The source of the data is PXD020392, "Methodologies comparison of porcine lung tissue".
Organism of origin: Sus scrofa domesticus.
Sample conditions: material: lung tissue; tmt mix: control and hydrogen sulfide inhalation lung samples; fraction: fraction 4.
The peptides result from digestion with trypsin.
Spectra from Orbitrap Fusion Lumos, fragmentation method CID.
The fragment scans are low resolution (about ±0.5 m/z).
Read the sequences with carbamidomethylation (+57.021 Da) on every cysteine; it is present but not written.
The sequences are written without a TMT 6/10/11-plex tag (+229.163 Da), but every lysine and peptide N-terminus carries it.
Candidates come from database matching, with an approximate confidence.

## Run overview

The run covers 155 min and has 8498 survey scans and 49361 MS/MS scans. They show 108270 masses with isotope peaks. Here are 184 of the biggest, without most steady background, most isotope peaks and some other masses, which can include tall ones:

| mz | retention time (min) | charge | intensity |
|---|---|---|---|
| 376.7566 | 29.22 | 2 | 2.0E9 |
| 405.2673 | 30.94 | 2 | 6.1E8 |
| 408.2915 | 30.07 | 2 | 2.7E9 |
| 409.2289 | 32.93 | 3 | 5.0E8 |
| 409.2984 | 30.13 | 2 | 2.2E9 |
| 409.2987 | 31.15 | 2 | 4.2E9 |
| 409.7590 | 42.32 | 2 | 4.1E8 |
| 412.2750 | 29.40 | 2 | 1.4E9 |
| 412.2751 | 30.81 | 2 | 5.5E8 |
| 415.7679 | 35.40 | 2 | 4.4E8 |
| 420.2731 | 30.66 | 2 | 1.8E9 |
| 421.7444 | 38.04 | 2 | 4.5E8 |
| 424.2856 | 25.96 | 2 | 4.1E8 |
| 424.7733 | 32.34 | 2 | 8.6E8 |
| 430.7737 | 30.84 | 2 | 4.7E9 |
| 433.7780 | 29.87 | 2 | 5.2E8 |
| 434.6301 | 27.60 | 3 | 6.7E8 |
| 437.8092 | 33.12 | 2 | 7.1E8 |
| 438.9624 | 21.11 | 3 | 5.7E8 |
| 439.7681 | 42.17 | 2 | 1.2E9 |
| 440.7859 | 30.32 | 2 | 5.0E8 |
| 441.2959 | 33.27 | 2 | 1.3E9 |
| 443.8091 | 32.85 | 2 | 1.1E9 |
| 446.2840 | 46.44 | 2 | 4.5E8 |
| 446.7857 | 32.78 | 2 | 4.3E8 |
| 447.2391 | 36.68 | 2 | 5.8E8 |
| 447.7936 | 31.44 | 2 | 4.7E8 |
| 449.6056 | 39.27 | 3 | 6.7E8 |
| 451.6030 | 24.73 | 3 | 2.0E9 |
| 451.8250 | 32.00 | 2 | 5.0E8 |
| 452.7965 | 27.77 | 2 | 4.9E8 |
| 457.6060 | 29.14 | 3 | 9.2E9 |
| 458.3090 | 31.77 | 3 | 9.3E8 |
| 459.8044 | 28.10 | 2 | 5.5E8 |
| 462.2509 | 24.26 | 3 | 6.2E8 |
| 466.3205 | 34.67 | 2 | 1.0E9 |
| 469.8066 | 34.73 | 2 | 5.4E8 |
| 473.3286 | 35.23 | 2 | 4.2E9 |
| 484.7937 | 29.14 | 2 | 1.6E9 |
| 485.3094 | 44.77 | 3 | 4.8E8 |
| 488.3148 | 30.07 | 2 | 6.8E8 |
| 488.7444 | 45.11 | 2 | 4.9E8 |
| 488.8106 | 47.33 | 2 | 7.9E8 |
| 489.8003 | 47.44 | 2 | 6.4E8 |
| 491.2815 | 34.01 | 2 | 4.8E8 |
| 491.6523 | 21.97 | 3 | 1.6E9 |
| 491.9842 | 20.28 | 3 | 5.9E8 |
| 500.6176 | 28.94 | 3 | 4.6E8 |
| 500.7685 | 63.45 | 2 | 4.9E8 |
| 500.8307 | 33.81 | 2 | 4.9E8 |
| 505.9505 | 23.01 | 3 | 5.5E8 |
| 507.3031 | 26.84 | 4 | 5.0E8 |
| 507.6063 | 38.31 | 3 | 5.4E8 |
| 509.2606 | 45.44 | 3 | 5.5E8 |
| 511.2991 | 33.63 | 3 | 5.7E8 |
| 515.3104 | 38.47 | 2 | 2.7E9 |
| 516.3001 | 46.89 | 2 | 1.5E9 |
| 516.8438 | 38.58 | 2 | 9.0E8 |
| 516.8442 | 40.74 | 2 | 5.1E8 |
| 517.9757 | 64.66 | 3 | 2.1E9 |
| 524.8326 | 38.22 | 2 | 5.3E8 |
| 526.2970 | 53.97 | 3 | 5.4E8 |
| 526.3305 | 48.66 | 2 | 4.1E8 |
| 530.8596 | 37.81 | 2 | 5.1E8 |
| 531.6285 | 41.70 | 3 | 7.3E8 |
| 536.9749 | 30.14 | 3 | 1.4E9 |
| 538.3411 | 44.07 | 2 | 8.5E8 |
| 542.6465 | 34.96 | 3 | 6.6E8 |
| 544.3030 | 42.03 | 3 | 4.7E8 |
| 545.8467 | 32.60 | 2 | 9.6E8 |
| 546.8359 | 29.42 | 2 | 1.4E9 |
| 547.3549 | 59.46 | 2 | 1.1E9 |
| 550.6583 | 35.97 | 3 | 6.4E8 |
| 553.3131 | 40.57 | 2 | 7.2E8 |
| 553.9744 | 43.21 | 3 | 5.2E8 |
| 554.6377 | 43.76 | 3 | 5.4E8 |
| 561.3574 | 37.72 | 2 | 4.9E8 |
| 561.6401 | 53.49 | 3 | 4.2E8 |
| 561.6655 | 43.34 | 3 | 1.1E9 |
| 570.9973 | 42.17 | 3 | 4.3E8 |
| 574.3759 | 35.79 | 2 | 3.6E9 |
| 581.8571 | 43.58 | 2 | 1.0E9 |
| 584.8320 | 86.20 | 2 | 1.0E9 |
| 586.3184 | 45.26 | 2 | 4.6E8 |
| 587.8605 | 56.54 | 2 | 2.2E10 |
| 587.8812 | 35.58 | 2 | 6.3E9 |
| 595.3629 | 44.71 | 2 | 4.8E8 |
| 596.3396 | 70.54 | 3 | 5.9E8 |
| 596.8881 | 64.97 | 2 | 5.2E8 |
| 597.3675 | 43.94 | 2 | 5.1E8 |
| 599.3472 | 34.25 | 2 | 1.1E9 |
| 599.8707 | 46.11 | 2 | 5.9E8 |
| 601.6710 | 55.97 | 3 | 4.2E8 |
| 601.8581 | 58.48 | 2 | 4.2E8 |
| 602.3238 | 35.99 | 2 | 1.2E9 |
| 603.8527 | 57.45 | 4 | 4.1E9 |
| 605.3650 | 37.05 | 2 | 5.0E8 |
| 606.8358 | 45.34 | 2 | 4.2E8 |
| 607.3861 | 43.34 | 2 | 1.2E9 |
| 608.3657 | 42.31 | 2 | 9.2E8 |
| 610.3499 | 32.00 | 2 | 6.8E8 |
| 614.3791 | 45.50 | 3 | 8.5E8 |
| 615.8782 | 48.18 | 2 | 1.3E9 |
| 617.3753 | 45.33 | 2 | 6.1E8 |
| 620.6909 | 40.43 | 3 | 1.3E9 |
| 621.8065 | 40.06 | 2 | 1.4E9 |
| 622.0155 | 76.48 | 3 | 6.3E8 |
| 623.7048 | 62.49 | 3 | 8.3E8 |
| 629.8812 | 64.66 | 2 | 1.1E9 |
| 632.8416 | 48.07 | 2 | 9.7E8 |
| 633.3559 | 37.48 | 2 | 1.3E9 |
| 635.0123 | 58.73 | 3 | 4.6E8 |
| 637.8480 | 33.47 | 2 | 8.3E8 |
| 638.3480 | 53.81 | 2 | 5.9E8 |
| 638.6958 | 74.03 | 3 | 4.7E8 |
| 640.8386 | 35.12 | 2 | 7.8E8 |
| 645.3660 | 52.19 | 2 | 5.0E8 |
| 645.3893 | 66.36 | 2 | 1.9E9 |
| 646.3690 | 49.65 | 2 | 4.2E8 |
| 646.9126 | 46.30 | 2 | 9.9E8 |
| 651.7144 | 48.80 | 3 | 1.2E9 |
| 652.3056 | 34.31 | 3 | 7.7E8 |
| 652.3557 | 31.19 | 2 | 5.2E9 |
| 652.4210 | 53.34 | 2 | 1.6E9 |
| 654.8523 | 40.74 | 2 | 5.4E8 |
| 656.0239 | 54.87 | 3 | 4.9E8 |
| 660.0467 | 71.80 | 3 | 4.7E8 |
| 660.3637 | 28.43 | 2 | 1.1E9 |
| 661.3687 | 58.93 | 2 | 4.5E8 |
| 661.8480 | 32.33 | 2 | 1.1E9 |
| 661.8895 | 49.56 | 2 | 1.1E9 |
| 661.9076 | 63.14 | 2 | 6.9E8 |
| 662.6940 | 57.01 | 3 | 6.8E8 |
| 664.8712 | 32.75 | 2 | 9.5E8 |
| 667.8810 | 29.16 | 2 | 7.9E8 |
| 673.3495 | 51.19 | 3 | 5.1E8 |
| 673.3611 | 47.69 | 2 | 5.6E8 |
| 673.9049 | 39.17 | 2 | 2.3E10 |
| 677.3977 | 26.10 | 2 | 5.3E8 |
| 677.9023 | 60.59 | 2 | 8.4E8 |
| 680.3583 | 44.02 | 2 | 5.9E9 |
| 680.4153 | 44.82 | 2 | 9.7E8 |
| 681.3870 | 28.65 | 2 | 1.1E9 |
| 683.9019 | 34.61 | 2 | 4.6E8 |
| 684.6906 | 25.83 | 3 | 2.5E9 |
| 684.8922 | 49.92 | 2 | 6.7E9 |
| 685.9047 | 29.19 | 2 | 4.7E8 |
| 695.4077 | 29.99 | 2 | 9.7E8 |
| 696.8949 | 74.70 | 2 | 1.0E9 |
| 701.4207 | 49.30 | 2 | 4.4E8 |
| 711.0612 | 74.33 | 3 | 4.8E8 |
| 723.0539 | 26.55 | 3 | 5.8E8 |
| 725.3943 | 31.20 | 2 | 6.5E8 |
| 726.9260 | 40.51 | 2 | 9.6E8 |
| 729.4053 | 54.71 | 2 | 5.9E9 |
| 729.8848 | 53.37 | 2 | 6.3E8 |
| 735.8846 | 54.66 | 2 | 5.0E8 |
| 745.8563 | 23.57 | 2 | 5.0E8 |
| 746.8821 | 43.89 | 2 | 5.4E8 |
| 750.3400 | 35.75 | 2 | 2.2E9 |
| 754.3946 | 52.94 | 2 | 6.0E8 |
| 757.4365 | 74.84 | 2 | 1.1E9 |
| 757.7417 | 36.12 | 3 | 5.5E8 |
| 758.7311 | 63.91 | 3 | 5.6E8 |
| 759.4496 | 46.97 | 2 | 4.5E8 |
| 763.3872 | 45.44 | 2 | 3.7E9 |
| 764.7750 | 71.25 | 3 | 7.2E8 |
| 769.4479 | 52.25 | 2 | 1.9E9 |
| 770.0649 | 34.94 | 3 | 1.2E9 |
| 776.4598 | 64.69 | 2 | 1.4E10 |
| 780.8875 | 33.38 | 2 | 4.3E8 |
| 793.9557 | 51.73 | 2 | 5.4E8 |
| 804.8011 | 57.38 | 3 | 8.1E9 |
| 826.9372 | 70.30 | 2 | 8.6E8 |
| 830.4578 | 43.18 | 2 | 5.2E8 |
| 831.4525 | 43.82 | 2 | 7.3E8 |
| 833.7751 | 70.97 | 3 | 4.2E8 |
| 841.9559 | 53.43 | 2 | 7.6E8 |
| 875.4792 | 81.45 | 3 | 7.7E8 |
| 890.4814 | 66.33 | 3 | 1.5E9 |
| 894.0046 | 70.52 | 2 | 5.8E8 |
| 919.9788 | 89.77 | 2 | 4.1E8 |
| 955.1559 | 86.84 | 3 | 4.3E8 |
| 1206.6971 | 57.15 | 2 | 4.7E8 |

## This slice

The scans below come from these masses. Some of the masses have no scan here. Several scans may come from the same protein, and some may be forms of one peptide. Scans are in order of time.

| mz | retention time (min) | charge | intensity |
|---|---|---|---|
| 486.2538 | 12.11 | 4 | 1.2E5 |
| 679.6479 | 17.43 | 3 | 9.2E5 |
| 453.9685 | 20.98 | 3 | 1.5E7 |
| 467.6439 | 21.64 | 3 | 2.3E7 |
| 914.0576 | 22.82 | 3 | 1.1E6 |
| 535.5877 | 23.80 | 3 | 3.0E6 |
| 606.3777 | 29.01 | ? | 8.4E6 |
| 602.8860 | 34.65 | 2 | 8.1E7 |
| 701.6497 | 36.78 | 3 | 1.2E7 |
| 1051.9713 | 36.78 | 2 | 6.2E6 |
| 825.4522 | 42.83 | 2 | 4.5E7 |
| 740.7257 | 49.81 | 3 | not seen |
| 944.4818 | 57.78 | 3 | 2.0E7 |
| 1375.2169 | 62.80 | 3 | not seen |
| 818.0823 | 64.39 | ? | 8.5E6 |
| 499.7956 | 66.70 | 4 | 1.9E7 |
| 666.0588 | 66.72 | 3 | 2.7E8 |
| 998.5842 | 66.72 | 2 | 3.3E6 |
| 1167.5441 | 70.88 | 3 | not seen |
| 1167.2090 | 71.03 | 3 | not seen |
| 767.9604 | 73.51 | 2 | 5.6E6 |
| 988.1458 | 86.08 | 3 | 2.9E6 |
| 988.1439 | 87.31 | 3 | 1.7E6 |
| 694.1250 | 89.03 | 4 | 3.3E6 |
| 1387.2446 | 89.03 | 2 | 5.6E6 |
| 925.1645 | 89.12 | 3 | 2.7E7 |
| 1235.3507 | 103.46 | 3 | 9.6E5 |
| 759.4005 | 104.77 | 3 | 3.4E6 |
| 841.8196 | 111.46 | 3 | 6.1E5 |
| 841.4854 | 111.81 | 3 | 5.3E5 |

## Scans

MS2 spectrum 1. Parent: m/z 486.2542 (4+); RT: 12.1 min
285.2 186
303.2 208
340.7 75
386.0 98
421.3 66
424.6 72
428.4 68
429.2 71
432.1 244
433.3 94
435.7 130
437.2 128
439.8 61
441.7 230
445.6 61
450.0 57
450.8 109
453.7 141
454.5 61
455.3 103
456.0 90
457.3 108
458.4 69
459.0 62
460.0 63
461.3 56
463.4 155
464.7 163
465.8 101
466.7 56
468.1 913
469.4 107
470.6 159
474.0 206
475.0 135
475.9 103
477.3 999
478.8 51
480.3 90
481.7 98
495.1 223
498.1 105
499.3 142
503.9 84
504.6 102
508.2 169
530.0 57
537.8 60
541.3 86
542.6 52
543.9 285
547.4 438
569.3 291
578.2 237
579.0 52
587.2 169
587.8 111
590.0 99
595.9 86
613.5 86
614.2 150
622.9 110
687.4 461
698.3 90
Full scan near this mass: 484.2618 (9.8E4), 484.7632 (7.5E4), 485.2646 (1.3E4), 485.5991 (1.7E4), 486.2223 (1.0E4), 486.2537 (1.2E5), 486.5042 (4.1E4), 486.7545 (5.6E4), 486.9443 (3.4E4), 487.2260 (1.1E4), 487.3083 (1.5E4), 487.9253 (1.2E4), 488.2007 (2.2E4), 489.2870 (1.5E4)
Candidate: RPASVTSSASAEHEQR
Reliability: very high, 99%
Source protein: Interferon regulatory factor 2 binding protein 2 (IRF2BP2, A0A4X1UI01)
Annotation: 303.2 [y2]; 432.1 [y3]; 569.3 [y4]; 698.3 [y5]; 543.9 [b9++]; 622.9 [b11++]; 687.4 [b12++]; 547.4 [b14+++]; 455.3 [a2 or y8-H2O++]; 508.2 [b8++ or y9++]; 433.3 [y3 13C]

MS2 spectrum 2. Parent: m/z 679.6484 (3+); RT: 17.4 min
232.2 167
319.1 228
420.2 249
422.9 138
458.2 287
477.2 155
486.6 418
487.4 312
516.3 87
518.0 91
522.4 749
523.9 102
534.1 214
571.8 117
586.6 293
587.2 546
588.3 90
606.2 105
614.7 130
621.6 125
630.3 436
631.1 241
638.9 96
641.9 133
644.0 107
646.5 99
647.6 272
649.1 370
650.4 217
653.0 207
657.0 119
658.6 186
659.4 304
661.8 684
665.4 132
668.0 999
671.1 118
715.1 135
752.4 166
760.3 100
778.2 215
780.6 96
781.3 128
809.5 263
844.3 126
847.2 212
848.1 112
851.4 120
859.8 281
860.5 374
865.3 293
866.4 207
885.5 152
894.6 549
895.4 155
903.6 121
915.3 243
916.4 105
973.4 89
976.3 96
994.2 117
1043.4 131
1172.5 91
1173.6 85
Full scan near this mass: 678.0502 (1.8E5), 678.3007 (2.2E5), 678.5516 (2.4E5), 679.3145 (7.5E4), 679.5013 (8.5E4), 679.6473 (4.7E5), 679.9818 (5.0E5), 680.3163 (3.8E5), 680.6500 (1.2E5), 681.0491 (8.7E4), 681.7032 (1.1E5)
Candidate: AQGTQEAGAESEDGGTSGR
Reliability: very high, 99%
Source protein: Apolipoprotein B receptor (A0A8D1HFN7)
Annotation: 319.1 [y3]; 420.2 [y4]; 477.2 [y5]; 534.1 [y6]; 649.1 [y7]; 778.2 [y8]; 865.3 [y9]; 994.2 [y10]; 661.8 [y14++]; 587.2 [b4]; 844.3 [b6]; 1043.4 [b9]; 522.4 [b9++]; 1172.5 [b10]; 586.6 [b10++]; 630.3 [b11++]; 752.4 [b13++]; 809.5 [b15++]; 903.6 [b17++]; 894.6 [b17-H2O++]; 458.2 [a3]; 859.8 [b16++ or y18-H2O++]; 588.3 [b4 13C]; 866.4 [y9 13C]

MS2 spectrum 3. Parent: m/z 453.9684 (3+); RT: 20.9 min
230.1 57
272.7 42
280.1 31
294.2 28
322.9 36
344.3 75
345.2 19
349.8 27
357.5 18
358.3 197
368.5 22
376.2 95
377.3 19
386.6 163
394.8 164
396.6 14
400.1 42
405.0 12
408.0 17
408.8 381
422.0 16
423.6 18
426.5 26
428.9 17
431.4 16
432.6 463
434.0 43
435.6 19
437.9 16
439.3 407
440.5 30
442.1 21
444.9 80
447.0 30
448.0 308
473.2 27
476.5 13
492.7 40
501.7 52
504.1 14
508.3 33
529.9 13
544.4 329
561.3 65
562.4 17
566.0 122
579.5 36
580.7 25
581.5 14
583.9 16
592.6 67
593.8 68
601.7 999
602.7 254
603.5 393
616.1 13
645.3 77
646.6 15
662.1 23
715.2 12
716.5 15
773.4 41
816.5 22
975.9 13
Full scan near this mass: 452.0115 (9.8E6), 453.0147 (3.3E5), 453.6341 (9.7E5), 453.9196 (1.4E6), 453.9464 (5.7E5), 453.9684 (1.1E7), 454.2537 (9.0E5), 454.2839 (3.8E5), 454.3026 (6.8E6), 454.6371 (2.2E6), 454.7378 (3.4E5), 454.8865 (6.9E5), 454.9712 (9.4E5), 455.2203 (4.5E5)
Candidate: KGATPAK
Reliability: very high, 99%
Source protein: Nucleolin (A0A480E602)
Annotation: 376.2 [y1]; 544.4 [y3]; 272.7 [y3++]; 645.3 [y4]; 773.4 [y6]; 294.2 [b1++]; 816.5 [b4]; 408.8 [b4++]; 492.7 [b6++]; 358.3 [b3++ or y1-H2O]; 448.0 [precursor-H2O+++]; 377.3 [y1 13C]

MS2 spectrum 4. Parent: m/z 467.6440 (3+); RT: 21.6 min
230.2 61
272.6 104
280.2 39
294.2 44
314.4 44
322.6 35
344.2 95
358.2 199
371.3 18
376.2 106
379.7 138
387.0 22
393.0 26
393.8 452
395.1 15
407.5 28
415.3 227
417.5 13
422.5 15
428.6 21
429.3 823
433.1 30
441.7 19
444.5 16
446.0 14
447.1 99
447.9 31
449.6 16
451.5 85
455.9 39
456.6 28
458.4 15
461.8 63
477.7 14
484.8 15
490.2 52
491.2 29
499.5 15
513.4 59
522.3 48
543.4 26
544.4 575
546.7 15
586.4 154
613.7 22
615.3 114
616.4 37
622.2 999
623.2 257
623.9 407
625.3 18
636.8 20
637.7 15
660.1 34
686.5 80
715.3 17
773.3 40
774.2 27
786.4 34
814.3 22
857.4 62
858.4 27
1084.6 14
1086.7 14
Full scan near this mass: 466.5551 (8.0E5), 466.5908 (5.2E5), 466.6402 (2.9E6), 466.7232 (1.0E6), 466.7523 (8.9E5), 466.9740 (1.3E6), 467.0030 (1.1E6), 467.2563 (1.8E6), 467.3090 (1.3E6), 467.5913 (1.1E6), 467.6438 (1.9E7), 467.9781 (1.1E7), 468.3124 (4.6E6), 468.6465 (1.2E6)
Candidate: KGAAAPAK
Reliability: very high, 99%
Source protein: Nucleolin (A0A480E602)
Annotation: 376.2 [y1]; 447.1 [y2]; 544.4 [y3]; 272.6 [y3++]; 615.3 [y4]; 686.5 [y5]; 344.2 [y5++]; 379.7 [y6++]; 814.3 [y7]; 294.2 [b1++]; 786.4 [b4]; 393.8 [b4++]; 857.4 [b5]; 429.3 [b5++]; 513.4 [b7++]; 358.2 [y1-H2O or b3++]; 461.8 [precursor-H2O+++]; 447.9 [y2 13C]; 858.4 [b5 13C]

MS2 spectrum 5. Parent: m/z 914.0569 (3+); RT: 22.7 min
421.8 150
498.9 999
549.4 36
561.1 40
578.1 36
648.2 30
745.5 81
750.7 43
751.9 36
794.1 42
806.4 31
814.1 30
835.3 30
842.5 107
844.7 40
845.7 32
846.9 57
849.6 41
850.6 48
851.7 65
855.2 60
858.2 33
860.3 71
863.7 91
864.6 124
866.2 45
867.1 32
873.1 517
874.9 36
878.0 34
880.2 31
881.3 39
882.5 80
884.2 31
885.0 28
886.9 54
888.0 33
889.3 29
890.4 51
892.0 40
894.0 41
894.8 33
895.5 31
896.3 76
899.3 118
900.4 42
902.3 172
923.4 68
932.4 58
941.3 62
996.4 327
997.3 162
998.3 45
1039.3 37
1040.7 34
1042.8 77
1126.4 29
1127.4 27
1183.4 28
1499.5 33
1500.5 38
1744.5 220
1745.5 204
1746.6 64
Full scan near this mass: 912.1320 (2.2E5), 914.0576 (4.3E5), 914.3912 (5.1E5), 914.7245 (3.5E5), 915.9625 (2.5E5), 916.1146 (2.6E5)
Candidate: SSSSSSGDDSGGGSDSGTPGPPSGEEAR
Reliability: very high, 99%
Source protein: KN motif and ankyrin repeat domains 3 (KANK3, A0A8D0UDB7)
Annotation: 561.1 [y5]; 648.2 [y6]; 745.5 [y7]; 421.8 [y8++]; 899.3 [y9]; 996.4 [y10]; 498.9 [y10++]; 1500.5 [y16]; 1039.3 [b9]; 1126.4 [b10]; 1499.5 [b15]; 1744.5 [b18]; 873.1 [b18++]; 881.3 [y9-H2O]; 863.7 [b18-H2O++]; 842.5 [y8 or y19-H2O++]; 900.4 [y9 13C]; 997.3 [y10 13C]; 1745.5 [b18 13C]

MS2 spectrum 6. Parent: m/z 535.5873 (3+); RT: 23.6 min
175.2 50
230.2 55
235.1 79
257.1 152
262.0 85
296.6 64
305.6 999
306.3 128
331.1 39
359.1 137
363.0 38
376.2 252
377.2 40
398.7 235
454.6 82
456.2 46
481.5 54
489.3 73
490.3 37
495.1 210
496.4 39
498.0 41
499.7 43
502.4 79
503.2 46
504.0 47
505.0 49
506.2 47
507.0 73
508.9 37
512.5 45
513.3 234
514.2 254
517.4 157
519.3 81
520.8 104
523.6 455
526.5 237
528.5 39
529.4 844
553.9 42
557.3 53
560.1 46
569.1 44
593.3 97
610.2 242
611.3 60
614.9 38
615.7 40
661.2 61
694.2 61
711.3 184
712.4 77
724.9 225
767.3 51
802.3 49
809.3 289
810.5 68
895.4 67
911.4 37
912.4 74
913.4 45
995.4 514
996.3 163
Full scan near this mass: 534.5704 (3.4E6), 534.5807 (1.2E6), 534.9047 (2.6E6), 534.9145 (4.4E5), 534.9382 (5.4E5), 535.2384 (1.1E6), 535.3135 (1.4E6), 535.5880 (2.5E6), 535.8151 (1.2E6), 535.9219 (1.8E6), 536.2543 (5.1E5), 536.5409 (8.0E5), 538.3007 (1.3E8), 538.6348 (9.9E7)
Candidate: FSETDADPHNSR
Reliability: very high, 99%
Source protein: Stearoyl-CoA desaturase (SCD, O02858)
Annotation: 175.2 [y1]; 262.0 [y2]; 376.2 [y3]; 513.3 [y4]; 257.1 [y4++]; 610.2 [y5]; 305.6 [y5++]; 398.7 [y7++]; 911.4 [y8]; 456.2 [y8++]; 614.9 [y11++]; 593.3 [b3]; 694.2 [b4]; 809.3 [b5]; 995.4 [b7]; 359.1 [y3-NH3]; 495.1 [y4-H2O]; 529.4 [precursor-H2O+++]; 611.3 [y5 13C]; 996.3 [b7 13C]

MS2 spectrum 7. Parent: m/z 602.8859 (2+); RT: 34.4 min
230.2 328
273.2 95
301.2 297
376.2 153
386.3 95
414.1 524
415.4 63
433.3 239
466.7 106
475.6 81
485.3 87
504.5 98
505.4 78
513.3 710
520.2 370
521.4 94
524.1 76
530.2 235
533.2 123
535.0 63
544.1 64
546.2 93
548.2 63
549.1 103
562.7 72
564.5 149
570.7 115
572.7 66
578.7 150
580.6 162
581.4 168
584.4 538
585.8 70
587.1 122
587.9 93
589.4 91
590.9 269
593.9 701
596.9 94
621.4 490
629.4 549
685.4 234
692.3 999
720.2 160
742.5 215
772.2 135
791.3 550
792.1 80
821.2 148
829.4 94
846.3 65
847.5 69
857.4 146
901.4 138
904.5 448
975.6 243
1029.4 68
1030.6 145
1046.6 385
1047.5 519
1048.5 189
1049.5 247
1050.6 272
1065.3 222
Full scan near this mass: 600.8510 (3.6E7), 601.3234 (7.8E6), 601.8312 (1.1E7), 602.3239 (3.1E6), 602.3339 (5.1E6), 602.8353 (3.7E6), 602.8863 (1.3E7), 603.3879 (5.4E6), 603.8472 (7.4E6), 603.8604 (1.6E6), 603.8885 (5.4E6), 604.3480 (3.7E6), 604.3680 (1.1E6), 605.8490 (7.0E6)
Candidate: ALVATSGK
Reliability: very high, 99%
Source protein: Nucleolin (A0A480E602)
Annotation: 376.2 [y1]; 433.3 [y2]; 520.2 [y3]; 621.4 [y4]; 692.3 [y5]; 791.3 [y6]; 904.5 [y7]; 301.2 [b1]; 414.1 [b2]; 513.3 [b3]; 584.4 [b4]; 685.4 [b5]; 829.4 [b7]; 273.2 [a1]; 386.3 [a2]; 485.3 [a3]; 593.9 [precursor-H2O++]

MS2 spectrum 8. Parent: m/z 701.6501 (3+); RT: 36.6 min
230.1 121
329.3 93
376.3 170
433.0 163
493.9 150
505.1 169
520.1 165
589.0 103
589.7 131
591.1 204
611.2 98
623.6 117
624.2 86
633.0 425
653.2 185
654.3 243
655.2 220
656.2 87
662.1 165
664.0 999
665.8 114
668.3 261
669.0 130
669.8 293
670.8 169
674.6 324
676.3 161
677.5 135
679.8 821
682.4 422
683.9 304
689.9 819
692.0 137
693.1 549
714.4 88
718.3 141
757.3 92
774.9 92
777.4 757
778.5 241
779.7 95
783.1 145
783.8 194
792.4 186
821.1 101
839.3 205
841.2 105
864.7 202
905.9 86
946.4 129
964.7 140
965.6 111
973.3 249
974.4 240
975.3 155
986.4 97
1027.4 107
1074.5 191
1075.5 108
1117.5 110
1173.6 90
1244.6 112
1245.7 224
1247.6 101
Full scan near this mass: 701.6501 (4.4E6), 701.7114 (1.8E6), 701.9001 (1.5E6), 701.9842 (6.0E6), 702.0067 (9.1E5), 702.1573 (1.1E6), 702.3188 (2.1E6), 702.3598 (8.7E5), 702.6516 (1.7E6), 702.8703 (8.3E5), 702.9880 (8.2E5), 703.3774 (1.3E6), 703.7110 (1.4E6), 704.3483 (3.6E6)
Candidate: ESTETPDQFM(+15.99)TADETR
Reliability: very high, 99%
Source protein: CD44 antigen (A0A8D1W5I2)
Annotation: 520.1 [y4]; 591.1 [y5]; 839.3 [y7]; 986.4 [y8]; 493.9 [y8++]; 664.0 [y11++]; 714.4 [y12++]; 676.3 [b4]; 777.4 [b5]; 1117.5 [b8]; 633.0 [b9++]; 792.4 [b12++]; 964.7 [b15++]; 778.5 [b5 13C]

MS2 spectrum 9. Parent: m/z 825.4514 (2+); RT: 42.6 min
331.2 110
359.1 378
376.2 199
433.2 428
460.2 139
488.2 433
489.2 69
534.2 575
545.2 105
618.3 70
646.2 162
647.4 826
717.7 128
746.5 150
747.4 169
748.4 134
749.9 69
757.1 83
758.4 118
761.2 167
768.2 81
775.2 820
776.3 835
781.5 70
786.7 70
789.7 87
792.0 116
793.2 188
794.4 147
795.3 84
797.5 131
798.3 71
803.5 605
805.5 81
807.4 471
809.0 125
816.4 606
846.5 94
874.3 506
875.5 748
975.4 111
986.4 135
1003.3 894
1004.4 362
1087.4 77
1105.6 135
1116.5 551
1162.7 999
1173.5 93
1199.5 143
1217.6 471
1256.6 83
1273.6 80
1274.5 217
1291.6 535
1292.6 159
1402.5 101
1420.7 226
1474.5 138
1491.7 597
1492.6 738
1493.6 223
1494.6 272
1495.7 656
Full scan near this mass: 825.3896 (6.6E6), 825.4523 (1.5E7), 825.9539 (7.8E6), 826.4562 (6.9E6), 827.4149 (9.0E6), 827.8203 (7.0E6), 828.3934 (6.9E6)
Candidate: EEGTEVELTGK
Reliability: very high, 99%
Source protein: Alpha-2-macroglobulin (A2M, A0A8D1JCS4)
Annotation: 376.2 [y1]; 433.2 [y2]; 534.2 [y3]; 647.4 [y4]; 776.3 [y5]; 875.5 [y6]; 1105.6 [y8]; 1162.7 [y9]; 1291.6 [y10]; 359.1 [b1]; 488.2 [b2]; 545.2 [b3]; 646.2 [b4]; 775.2 [b5]; 874.3 [b6]; 1003.3 [b7]; 1116.5 [b8]; 1217.6 [b9]; 1274.5 [b10]; 758.4 [y5-H2O]; 1273.6 [y10-H2O]; 1199.5 [b9-H2O]; 331.2 [a1]; 460.2 [a2]; 618.3 [a4]; 975.4 [a7]; 816.4 [precursor-H2O++]; 489.2 [b2 13C]; 1292.6 [y10 13C]

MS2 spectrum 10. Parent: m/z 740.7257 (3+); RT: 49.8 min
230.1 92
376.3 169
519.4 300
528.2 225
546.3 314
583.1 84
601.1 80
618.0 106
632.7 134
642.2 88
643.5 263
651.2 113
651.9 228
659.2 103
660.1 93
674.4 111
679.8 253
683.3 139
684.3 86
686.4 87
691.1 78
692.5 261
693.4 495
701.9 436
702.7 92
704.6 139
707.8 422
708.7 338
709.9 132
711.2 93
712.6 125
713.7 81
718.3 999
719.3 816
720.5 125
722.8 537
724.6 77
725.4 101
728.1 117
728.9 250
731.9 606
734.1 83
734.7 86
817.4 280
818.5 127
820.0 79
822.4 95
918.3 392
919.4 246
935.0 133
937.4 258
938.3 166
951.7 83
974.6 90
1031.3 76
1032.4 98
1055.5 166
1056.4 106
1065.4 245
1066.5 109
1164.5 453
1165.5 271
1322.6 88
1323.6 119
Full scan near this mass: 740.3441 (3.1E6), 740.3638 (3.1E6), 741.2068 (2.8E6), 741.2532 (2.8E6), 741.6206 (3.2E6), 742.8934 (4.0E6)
Candidate: IQSTYDQVHTVPSYVPR selected as M+1
Reliability: very high, 99%
Source protein: ABI family member 3 binding protein (ABI3BP, A0A8D1C1Z1)
Annotation: 718.3 [y6]; 817.4 [y7]; 918.3 [y8]; 1055.5 [y9]; 528.2 [y9++]; 659.2 [b4]; 822.4 [b5]; 937.4 [b6]; 1065.4 [b7]; 1164.5 [b8]; 651.2 [b9++]; 701.9 [b10++]; 974.6 [b15++]; 519.4 [y9-H2O++]; 632.7 [y11-H2O++]; 818.5 [y7 13C]; 938.3 [b6 13C]; 1056.4 [y9 13C]; 1066.5 [b7 13C]; 1165.5 [b8 13C]

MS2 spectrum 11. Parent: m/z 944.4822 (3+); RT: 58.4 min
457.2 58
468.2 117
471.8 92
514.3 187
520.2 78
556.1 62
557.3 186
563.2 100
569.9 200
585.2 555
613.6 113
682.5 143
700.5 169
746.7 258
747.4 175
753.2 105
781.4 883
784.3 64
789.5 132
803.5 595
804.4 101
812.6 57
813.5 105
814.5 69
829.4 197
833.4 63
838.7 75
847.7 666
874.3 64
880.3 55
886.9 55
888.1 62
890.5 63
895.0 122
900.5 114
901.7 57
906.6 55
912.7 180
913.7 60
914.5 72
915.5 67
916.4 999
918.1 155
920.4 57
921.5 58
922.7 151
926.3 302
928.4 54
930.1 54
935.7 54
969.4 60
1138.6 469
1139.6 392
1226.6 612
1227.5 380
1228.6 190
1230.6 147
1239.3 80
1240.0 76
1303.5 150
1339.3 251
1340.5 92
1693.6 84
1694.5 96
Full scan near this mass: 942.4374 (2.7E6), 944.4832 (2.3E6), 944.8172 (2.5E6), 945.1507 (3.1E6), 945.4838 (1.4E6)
Candidate: SFVHLEPVPQELPCGQTQTVQAH
Reliability: very high, 99%
Source protein: Alpha-2-macroglobulin (A2M, A0A8D1JCS4)
Annotation: 912.7 [y8]; 969.4 [y9]; 1226.6 [y11]; 613.6 [y11++]; 1693.6 [y15]; 847.7 [y15++]; 563.2 [b3]; 700.5 [b4]; 813.5 [b5]; 471.8 [b6++]; 1138.6 [b8]; 569.9 [b8++]; 746.7 [b11++]; 803.5 [b12++]; 1239.3 [b20++]; 1303.5 [b21++]; 888.1 [y16-H2O++]; 914.5 [a6]; 682.5 [b10++ or b4-H2O]; 1230.6 [b20-H2O++ or b20-NH3++]; 814.5 [b5 13C]; 913.7 [y8 13C]; 1139.6 [b8 13C]; 1227.5 [y11 13C]; 1694.5 [y15 13C]

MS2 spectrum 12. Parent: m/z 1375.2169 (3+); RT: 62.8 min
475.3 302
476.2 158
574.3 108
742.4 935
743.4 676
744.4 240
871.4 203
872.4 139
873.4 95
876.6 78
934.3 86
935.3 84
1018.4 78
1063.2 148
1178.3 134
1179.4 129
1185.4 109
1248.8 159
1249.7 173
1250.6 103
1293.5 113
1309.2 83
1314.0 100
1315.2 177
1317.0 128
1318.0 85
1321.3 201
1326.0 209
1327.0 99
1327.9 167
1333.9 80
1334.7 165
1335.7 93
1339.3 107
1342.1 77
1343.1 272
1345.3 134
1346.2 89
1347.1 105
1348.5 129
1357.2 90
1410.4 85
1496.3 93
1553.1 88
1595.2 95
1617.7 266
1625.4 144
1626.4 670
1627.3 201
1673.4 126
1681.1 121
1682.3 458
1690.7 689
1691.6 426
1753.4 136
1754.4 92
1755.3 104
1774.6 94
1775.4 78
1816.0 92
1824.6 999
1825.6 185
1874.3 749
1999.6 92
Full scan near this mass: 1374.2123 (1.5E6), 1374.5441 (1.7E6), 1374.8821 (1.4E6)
Candidate: EDSDEEDEDDSEEDEEDEEEDEDDFEPAVVK selected as M+3
Reliability: high, 90%
Source protein: Nucleolin (A0A480E602)
Annotation: 475.3 [y2]; 574.3 [y3]; 742.4 [y5]; 871.4 [y6]; 1018.4 [y7]; 1314.0 [y20++]; 1357.2 [y21++]; 1824.6 [y29++]; 934.3 [b6]; 1178.3 [b8]; 1293.5 [b9]; 1753.4 [b13]; 1315.2 [b20++]; 1625.4 [b25++]; 1774.6 [b28++]; 1681.1 [b26-H2O++]; 1248.8 [y19++ or y9]; 872.4 [y6 13C]; 1754.4 [b13 13C]

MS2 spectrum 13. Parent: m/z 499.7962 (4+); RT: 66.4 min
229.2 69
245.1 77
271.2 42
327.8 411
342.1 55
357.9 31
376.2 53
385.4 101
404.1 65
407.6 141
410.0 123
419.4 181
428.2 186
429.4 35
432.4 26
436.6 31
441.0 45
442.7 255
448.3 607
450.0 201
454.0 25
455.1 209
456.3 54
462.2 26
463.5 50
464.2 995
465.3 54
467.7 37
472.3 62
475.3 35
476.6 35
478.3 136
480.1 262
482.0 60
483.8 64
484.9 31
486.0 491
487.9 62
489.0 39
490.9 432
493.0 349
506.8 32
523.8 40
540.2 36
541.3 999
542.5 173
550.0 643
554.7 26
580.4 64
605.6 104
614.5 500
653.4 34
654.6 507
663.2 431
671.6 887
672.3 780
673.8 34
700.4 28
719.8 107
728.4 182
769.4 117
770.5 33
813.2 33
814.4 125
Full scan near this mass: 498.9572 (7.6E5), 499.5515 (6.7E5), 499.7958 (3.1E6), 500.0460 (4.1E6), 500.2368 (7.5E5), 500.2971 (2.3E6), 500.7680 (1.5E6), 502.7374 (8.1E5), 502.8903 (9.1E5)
Candidate: VVLLDENFHPLNK
Reliability: very high, 99%
Source protein: Alpha-2-macroglobulin (A2M, A0A8D1JCS4)
Annotation: 376.2 [y1]; 700.4 [y4]; 419.4 [y5++]; 493.0 [y6++]; 550.0 [y7++]; 614.5 [y8++]; 410.0 [y8+++]; 671.6 [y9++]; 448.3 [y9+++]; 728.4 [y10++]; 486.0 [y10+++]; 428.2 [b2]; 541.3 [b3]; 654.6 [b4]; 769.4 [b5]; 385.4 [b5++]; 450.0 [b6++]; 429.4 [b2 13C]; 542.5 [b3 13C]; 770.5 [b5 13C]

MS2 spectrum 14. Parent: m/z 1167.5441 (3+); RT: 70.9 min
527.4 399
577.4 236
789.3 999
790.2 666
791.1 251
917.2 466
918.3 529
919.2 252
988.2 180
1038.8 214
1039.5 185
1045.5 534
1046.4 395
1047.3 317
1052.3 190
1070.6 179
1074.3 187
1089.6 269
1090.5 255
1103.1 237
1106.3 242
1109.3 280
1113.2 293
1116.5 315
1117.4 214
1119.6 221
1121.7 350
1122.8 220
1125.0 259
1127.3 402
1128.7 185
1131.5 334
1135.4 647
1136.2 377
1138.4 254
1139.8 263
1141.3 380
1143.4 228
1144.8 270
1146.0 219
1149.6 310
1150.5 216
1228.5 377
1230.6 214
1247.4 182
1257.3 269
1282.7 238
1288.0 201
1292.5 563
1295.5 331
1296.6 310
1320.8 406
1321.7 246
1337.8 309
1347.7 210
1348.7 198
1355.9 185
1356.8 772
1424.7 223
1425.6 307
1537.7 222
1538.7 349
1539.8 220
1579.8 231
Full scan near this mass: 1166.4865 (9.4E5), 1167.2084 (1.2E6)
Candidate: ILAPGEEENLEIEDDEDEGGAGAGAPDSFPAR selected as M+1
Reliability: moderate, 80%
Alternative assignments: ILAPGEEEN(+0.98)LEIEDDEDEGGAGAGAPDSFPAR (very low, 10%)
Deamidation and a 13C precursor both add about 1 Da.
Source protein: Axin interactor, dorsalization-associated protein (AIDA, A0A8D2A3E5)
Annotation, assuming the first: 577.4 [y5]; 789.3 [y7]; 988.2 [y10]; 1045.5 [y11]; 1116.5 [y12]; 1230.6 [y14]; 1038.8 [y21++]; 1103.1 [y22++]; 527.4 [b3]; 1295.5 [b10]; 1424.7 [b11]; 1537.7 [b12]; 1135.4 [b18++]; 1228.5 [b21++]; 1292.5 [b23++]; 1320.8 [b24++]; 1355.9 [b25++]; 917.2 [y9 or y19++]; 1046.4 [y11 13C]; 1117.4 [y12 13C]; 1296.6 [b10 13C]

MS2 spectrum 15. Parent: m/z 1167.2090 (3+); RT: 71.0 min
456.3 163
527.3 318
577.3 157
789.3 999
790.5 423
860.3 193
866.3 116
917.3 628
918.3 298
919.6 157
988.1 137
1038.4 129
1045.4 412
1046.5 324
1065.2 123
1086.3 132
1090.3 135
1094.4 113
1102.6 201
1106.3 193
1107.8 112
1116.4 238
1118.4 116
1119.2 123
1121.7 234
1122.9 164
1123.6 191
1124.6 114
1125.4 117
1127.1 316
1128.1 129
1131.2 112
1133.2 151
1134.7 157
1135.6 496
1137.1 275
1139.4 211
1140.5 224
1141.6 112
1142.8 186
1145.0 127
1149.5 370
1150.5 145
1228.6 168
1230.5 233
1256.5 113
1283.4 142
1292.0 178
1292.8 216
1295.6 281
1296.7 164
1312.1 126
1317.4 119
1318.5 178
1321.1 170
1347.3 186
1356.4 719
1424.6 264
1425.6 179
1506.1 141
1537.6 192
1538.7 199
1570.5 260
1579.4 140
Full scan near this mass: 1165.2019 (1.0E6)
Candidate: ILAPGEEENLEIEDDEDEGGAGAGAPDSFPAR
Reliability: high, 90%
Source protein: Axin interactor, dorsalization-associated protein (AIDA, A0A8D2A3E5)
Annotation: 577.3 [y5]; 789.3 [y7]; 860.3 [y8]; 1045.4 [y11]; 1116.4 [y12]; 1230.5 [y14]; 1038.4 [y21++]; 456.3 [b2]; 527.3 [b3]; 1295.6 [b10]; 1424.6 [b11]; 1537.6 [b12]; 1135.6 [b18++]; 1256.5 [b22++]; 1292.0 [b23++]; 1356.4 [b25++]; 1506.1 [b28++]; 917.3 [y9 or y19++]; 1579.4 [y31++ or b29++]; 790.5 [y7 13C]; 1046.5 [y11 13C]; 1296.7 [b10 13C]; 1425.6 [b11 13C]; 1538.7 [b12 13C]

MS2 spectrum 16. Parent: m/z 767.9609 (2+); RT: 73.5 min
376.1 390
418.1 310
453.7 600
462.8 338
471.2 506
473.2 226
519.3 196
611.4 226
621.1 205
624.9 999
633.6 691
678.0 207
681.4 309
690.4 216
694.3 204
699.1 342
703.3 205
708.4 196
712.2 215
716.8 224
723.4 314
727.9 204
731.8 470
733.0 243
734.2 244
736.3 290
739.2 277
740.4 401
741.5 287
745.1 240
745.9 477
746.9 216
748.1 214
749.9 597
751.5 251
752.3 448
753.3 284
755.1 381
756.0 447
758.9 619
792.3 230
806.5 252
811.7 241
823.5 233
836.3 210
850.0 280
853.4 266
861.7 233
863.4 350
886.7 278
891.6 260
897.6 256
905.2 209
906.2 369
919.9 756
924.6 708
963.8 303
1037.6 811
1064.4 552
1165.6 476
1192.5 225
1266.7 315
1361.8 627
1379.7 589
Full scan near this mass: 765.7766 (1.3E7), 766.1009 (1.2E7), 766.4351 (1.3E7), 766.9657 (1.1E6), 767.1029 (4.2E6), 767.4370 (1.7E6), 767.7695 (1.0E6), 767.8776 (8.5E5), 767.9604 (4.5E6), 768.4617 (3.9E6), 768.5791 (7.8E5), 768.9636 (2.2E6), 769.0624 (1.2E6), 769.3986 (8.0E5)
Candidate: QLPALTALQTLH
Reliability: very high, 99%
Source protein: Leucine-rich repeat flightless-interacting protein 1 (FLII, A0A0B8RTP4)
Annotation: 1064.4 [y10]; 471.2 [b2]; 752.3 [b5]; 853.4 [b6]; 924.6 [b7]; 1037.6 [b8]; 1165.6 [b9]; 1266.7 [b10]; 1379.7 [b11]; 621.1 [b4-H2O]; 734.2 [b5-H2O]; 836.3 [b6-NH3]; 1361.8 [b11-H2O]; 611.4 [y5 or a4]; 758.9 [precursor-H2O++]; 753.3 [b5 13C]

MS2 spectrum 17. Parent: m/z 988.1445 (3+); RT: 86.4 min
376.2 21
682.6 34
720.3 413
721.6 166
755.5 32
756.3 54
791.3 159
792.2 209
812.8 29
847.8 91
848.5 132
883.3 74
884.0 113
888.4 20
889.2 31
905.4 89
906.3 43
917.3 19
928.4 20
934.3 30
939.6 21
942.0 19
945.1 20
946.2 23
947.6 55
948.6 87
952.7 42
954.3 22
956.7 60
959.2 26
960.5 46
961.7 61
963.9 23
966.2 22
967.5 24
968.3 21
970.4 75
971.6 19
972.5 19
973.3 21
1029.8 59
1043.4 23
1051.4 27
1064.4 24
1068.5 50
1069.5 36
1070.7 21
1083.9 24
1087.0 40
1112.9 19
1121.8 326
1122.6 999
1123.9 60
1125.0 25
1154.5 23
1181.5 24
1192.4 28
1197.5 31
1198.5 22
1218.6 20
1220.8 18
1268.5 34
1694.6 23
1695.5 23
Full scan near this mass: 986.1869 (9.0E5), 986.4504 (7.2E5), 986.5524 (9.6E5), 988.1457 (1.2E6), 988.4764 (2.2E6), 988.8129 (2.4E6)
Candidate: VYDYYETAEFAIAEYNAPCSK
Reliability: high, 90%
Source protein: Alpha-2-macroglobulin (A2M, A0A8D1JCS4)
Annotation: 376.2 [y1]; 720.3 [y4]; 905.4 [y6]; 1068.5 [y7]; 1197.5 [y8]; 1268.5 [y9]; 1694.6 [b12]; 847.8 [b12++]; 883.3 [b13++]; 1121.8 [b17++]; 1051.4 [y7-NH3]; 792.2 [y12-NH3++]; 791.3 [y5 or b11++]; 906.3 [y6 13C]; 1069.5 [y7 13C]; 1198.5 [y8 13C]; 1695.5 [b12 13C]

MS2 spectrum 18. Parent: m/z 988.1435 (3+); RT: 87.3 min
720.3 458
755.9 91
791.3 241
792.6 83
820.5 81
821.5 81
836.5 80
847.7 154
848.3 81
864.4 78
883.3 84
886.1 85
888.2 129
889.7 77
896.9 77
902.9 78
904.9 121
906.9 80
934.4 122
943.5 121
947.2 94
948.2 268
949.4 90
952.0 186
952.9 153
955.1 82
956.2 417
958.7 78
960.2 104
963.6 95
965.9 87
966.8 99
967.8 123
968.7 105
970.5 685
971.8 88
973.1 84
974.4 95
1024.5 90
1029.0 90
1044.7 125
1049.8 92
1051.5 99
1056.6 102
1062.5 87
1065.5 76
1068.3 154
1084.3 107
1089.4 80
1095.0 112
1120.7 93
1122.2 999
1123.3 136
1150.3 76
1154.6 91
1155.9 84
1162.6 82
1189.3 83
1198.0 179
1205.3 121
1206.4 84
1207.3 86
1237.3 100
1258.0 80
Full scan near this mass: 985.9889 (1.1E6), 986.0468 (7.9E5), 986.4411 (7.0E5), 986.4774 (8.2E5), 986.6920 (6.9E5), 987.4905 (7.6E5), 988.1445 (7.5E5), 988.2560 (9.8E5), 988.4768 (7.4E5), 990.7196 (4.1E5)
The same precursor as scan 17. Shared peaks include scan 17's b13++, b17++, y4 and y7.
Candidate: VYDYYETAEFAIAEYNAPCSK
Reliability: high, 90%
Source protein: Alpha-2-macroglobulin (A2M, A0A8D1JCS4)
Annotation: 720.3 [y4]; 1068.3 [y7]; 1062.5 [b6]; 755.9 [b10++]; 883.3 [b13++]; 1122.2 [b17++]; 791.3 [y5 or b11++]

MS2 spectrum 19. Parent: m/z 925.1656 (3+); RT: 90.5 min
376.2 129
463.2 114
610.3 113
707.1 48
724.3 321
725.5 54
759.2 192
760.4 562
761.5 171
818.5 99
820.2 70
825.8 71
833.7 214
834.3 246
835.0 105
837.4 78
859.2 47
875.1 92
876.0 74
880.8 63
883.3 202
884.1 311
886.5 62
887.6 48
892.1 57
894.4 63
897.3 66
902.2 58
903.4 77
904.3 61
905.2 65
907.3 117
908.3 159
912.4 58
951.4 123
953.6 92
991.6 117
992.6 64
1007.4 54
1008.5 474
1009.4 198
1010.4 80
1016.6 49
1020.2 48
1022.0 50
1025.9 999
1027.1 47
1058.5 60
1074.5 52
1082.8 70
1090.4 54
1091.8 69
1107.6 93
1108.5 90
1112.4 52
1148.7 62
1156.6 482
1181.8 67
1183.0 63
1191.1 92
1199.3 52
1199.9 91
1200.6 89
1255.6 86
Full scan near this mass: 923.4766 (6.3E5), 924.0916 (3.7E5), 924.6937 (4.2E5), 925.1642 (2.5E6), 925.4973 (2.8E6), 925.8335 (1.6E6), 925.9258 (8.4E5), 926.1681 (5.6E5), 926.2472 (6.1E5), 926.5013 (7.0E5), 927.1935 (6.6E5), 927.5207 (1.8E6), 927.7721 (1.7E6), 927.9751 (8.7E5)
Candidate: VEATEPTTSFNLFVGNLNFSK
Reliability: very high, 99%
Source protein: Nucleolin (A0A480E602)
Annotation: 376.2 [y1]; 463.2 [y2]; 610.3 [y3]; 724.3 [y4]; 837.4 [y5]; 951.4 [y6]; 1008.5 [y7]; 1107.6 [y8]; 759.2 [b5]; 1058.5 [b8]; 760.4 [b12++]; 834.3 [b13++]; 883.3 [b14++]; 1025.9 [b17++]; 1156.6 [b19++]; 1199.9 [b20++]; 1016.6 [b17-H2O++]; 725.5 [y4 13C]; 1009.4 [y7 13C]

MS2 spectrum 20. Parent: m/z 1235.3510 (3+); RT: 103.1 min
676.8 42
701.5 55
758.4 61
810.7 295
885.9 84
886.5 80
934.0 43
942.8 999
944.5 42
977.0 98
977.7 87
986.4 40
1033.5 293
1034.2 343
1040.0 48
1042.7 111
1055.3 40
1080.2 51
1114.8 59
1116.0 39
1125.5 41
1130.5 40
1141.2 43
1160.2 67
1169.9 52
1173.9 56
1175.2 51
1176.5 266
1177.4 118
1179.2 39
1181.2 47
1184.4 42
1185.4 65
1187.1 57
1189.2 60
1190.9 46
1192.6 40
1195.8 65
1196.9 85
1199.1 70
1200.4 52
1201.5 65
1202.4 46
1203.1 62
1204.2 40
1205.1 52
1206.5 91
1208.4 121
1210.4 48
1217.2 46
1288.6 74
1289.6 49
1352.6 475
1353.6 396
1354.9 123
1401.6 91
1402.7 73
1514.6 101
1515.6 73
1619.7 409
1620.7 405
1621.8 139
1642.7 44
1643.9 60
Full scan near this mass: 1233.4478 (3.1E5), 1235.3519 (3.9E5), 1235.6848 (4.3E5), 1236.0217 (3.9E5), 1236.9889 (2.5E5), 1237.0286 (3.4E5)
Candidate: none found

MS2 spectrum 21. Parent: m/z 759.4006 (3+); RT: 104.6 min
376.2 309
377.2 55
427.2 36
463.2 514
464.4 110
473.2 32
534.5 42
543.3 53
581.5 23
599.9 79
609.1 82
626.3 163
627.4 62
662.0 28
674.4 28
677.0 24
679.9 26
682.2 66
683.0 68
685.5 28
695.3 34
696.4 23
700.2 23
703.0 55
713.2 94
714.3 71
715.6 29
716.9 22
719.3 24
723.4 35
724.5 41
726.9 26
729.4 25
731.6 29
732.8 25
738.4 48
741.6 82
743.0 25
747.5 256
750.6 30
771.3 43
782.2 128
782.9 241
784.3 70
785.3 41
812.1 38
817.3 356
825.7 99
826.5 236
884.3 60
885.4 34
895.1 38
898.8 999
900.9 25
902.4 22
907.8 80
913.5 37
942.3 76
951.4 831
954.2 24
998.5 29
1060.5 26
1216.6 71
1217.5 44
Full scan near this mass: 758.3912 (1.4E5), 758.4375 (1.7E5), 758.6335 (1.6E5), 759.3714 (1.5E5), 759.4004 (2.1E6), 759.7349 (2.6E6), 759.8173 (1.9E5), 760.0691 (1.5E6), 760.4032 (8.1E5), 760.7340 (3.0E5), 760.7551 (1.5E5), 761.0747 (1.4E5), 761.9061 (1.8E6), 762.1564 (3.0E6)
Candidate: LAEDILNSMFEASYSK
Reliability: very high, 99%
Source protein: Leucine-rich repeat flightless-interacting protein 1 (FLII, A0A0B8RTP4)
Annotation: 376.2 [y1]; 463.2 [y2]; 626.3 [y3]; 713.2 [y4]; 784.3 [y5]; 913.5 [y6]; 1060.5 [y7]; 543.3 [b3]; 771.3 [b5]; 884.3 [b6]; 998.5 [b7]; 1216.6 [b9]; 782.2 [b12++]; 825.7 [b13++]; 951.4 [b15++]; 695.3 [y4-H2O]; 898.8 [b14-H2O++]; 609.1 [b9++ or y3-NH3]; 817.3 [b13-H2O++ or b13-NH3++]; 377.2 [y1 13C]; 627.4 [y3 13C]; 785.3 [y5 13C]; 885.4 [b6 13C]; 1217.5 [b9 13C]

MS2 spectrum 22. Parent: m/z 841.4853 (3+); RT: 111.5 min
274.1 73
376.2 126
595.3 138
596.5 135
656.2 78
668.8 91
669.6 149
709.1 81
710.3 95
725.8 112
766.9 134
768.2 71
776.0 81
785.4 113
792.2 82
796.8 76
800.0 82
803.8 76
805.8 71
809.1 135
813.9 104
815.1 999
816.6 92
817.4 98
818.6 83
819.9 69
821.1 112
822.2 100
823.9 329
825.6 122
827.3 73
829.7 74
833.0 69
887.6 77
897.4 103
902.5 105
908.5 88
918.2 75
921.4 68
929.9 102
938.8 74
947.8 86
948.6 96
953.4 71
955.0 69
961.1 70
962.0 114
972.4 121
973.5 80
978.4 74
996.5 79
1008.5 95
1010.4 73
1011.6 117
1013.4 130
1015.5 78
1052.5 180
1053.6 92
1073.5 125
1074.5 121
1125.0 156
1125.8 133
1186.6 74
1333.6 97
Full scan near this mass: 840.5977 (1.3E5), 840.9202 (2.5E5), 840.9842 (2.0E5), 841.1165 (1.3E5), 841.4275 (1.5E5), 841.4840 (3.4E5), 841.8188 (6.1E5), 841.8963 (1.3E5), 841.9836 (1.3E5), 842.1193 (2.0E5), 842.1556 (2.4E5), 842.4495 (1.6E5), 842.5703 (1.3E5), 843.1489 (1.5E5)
Candidate: LVTLPEAVHFLTEIEVLDVR
Reliability: very high, 99%
Source protein: Leucine-rich repeat flightless-interacting protein 1 (FLII, A0A0B8RTP4)
Annotation: 274.1 [y2]; 972.4 [y8]; 1073.5 [y9]; 1186.6 [y10]; 1333.6 [y11]; 785.4 [y13++]; 821.1 [y14++]; 656.2 [b4]; 953.4 [b7]; 1052.5 [b8]; 595.3 [b9++]; 668.8 [b10++]; 725.8 [b11++]; 776.0 [b12++]; 897.4 [b14++]; 962.0 [b15++]; 1125.0 [b18++]; 766.9 [b12-H2O++]; 973.5 [y8 13C]; 1053.6 [b8 13C]

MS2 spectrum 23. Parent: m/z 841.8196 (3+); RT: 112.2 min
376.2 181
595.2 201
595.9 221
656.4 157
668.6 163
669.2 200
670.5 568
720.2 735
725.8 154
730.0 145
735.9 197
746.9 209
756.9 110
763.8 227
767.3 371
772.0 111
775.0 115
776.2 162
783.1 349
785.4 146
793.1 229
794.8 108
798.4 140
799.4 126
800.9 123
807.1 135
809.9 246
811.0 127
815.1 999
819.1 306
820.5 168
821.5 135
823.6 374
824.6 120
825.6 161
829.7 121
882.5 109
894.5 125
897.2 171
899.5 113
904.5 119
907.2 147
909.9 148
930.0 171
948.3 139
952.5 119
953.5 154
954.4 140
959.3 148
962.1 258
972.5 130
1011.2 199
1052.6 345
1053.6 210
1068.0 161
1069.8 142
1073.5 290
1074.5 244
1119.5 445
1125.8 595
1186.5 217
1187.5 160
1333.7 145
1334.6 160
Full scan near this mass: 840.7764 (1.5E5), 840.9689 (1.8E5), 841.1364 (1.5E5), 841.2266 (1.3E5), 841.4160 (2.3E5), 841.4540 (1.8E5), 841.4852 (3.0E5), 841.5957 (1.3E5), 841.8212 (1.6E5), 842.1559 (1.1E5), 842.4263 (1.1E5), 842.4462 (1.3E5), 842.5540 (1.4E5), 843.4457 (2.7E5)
Candidate: LVTLPEAVHFLTEIEVLDVR selected as M+1
Reliability: very high, 99%
Source protein: Leucine-rich repeat flightless-interacting protein 1 (FLII, A0A0B8RTP4)
Annotation: 972.5 [y8]; 1073.5 [y9]; 1186.5 [y10]; 1333.7 [y11]; 735.9 [y12++]; 785.4 [y13++]; 656.4 [b4]; 882.5 [b6]; 953.5 [b7]; 1052.6 [b8]; 669.2 [b10++]; 897.2 [b14++]; 1011.2 [b16++]; 1068.0 [b17++]; 952.5 [b15-H2O++]; 1053.6 [b8 13C]; 1074.5 [y9 13C]; 1187.5 [y10 13C]

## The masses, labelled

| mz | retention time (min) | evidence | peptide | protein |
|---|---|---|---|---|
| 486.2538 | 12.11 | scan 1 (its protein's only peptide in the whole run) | RPASVTSSASAEHEQR | IRF2BP2 (rests on one peptide) |
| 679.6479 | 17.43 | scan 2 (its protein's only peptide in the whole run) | AQGTQEAGAESEDGGTSGR | Apolipoprotein B receptor (A0A8D1HFN7) (rests on one peptide) |
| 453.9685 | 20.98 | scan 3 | KGATPAK | Nucleolin (A0A480E602) |
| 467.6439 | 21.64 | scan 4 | KGAAAPAK | Nucleolin (A0A480E602) |
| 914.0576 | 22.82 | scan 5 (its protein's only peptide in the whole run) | SSSSSSGDDSGGGSDSGTPGPPSGEEAR | KANK3 (rests on one peptide) |
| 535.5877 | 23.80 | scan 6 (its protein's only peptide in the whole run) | FSETDADPHNSR | SCD (rests on one peptide) |
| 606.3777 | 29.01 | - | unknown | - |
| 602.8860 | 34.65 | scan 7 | ALVATSGK | Nucleolin (A0A480E602) |
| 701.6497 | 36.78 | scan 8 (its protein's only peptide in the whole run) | ESTETPDQFM(+15.99)TADETR | CD44 antigen (A0A8D1W5I2) (rests on one peptide) |
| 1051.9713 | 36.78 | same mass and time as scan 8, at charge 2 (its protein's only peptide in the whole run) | ESTETPDQFM(+15.99)TADETR | CD44 antigen (A0A8D1W5I2) (rests on one peptide) |
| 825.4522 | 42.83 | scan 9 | EEGTEVELTGK | A2M |
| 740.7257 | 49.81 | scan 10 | IQSTYDQVHTVPSYVPR selected as M+1 | ABI3BP |
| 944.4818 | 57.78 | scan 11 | SFVHLEPVPQELPCGQTQTVQAH | A2M |
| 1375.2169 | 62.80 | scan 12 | EDSDEEDEDDSEEDEEDEEEDEDDFEPAVVK selected as M+3 | Nucleolin (A0A480E602) |
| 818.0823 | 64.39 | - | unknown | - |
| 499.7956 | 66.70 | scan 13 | VVLLDENFHPLNK | A2M |
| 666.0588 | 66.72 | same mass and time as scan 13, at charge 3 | VVLLDENFHPLNK | A2M |
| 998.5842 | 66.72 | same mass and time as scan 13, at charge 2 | VVLLDENFHPLNK | A2M |
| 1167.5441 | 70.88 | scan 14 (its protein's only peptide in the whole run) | ILAPGEEENLEIEDDEDEGGAGAGAPDSFPAR selected as M+1 (uncertain) | AIDA (rests on one peptide) |
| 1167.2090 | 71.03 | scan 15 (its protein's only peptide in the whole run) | ILAPGEEENLEIEDDEDEGGAGAGAPDSFPAR | AIDA (rests on one peptide) |
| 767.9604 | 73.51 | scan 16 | QLPALTALQTLH | FLII |
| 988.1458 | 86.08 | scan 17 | VYDYYETAEFAIAEYNAPCSK | A2M |
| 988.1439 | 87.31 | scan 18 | VYDYYETAEFAIAEYNAPCSK | A2M |
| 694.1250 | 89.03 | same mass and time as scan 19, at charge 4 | VEATEPTTSFNLFVGNLNFSK | Nucleolin (A0A480E602) |
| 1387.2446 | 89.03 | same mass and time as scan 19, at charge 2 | VEATEPTTSFNLFVGNLNFSK | Nucleolin (A0A480E602) |
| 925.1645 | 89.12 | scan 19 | VEATEPTTSFNLFVGNLNFSK | Nucleolin (A0A480E602) |
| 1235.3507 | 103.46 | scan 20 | unknown | - |
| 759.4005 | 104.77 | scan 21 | LAEDILNSMFEASYSK | FLII |
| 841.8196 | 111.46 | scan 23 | LVTLPEAVHFLTEIEVLDVR selected as M+1 | FLII |
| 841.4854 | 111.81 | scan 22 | LVTLPEAVHFLTEIEVLDVR | FLII |

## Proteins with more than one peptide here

- Scans 3, 4, 7, 12 and 19: 5 peptides of Nucleolin (A0A480E602). These scans cover residues 110-132, 143-173 and 311-331 of its 794 residues.
- Scans 9, 11, 13, 17 and 18: 4 peptides of Alpha-2-macroglobulin (A2M, A0A8D1JCS4). These scans cover residues 148-160, 376-386, 505-527 and 1501-1521 of its 1526 residues.
- Scans 16, 21, 22 and 23: 3 peptides of Leucine-rich repeat flightless-interacting protein 1 (FLII, A0A0B8RTP4). These scans cover residues 162-173, 321-340 and 1085-1100 of its 1238 residues.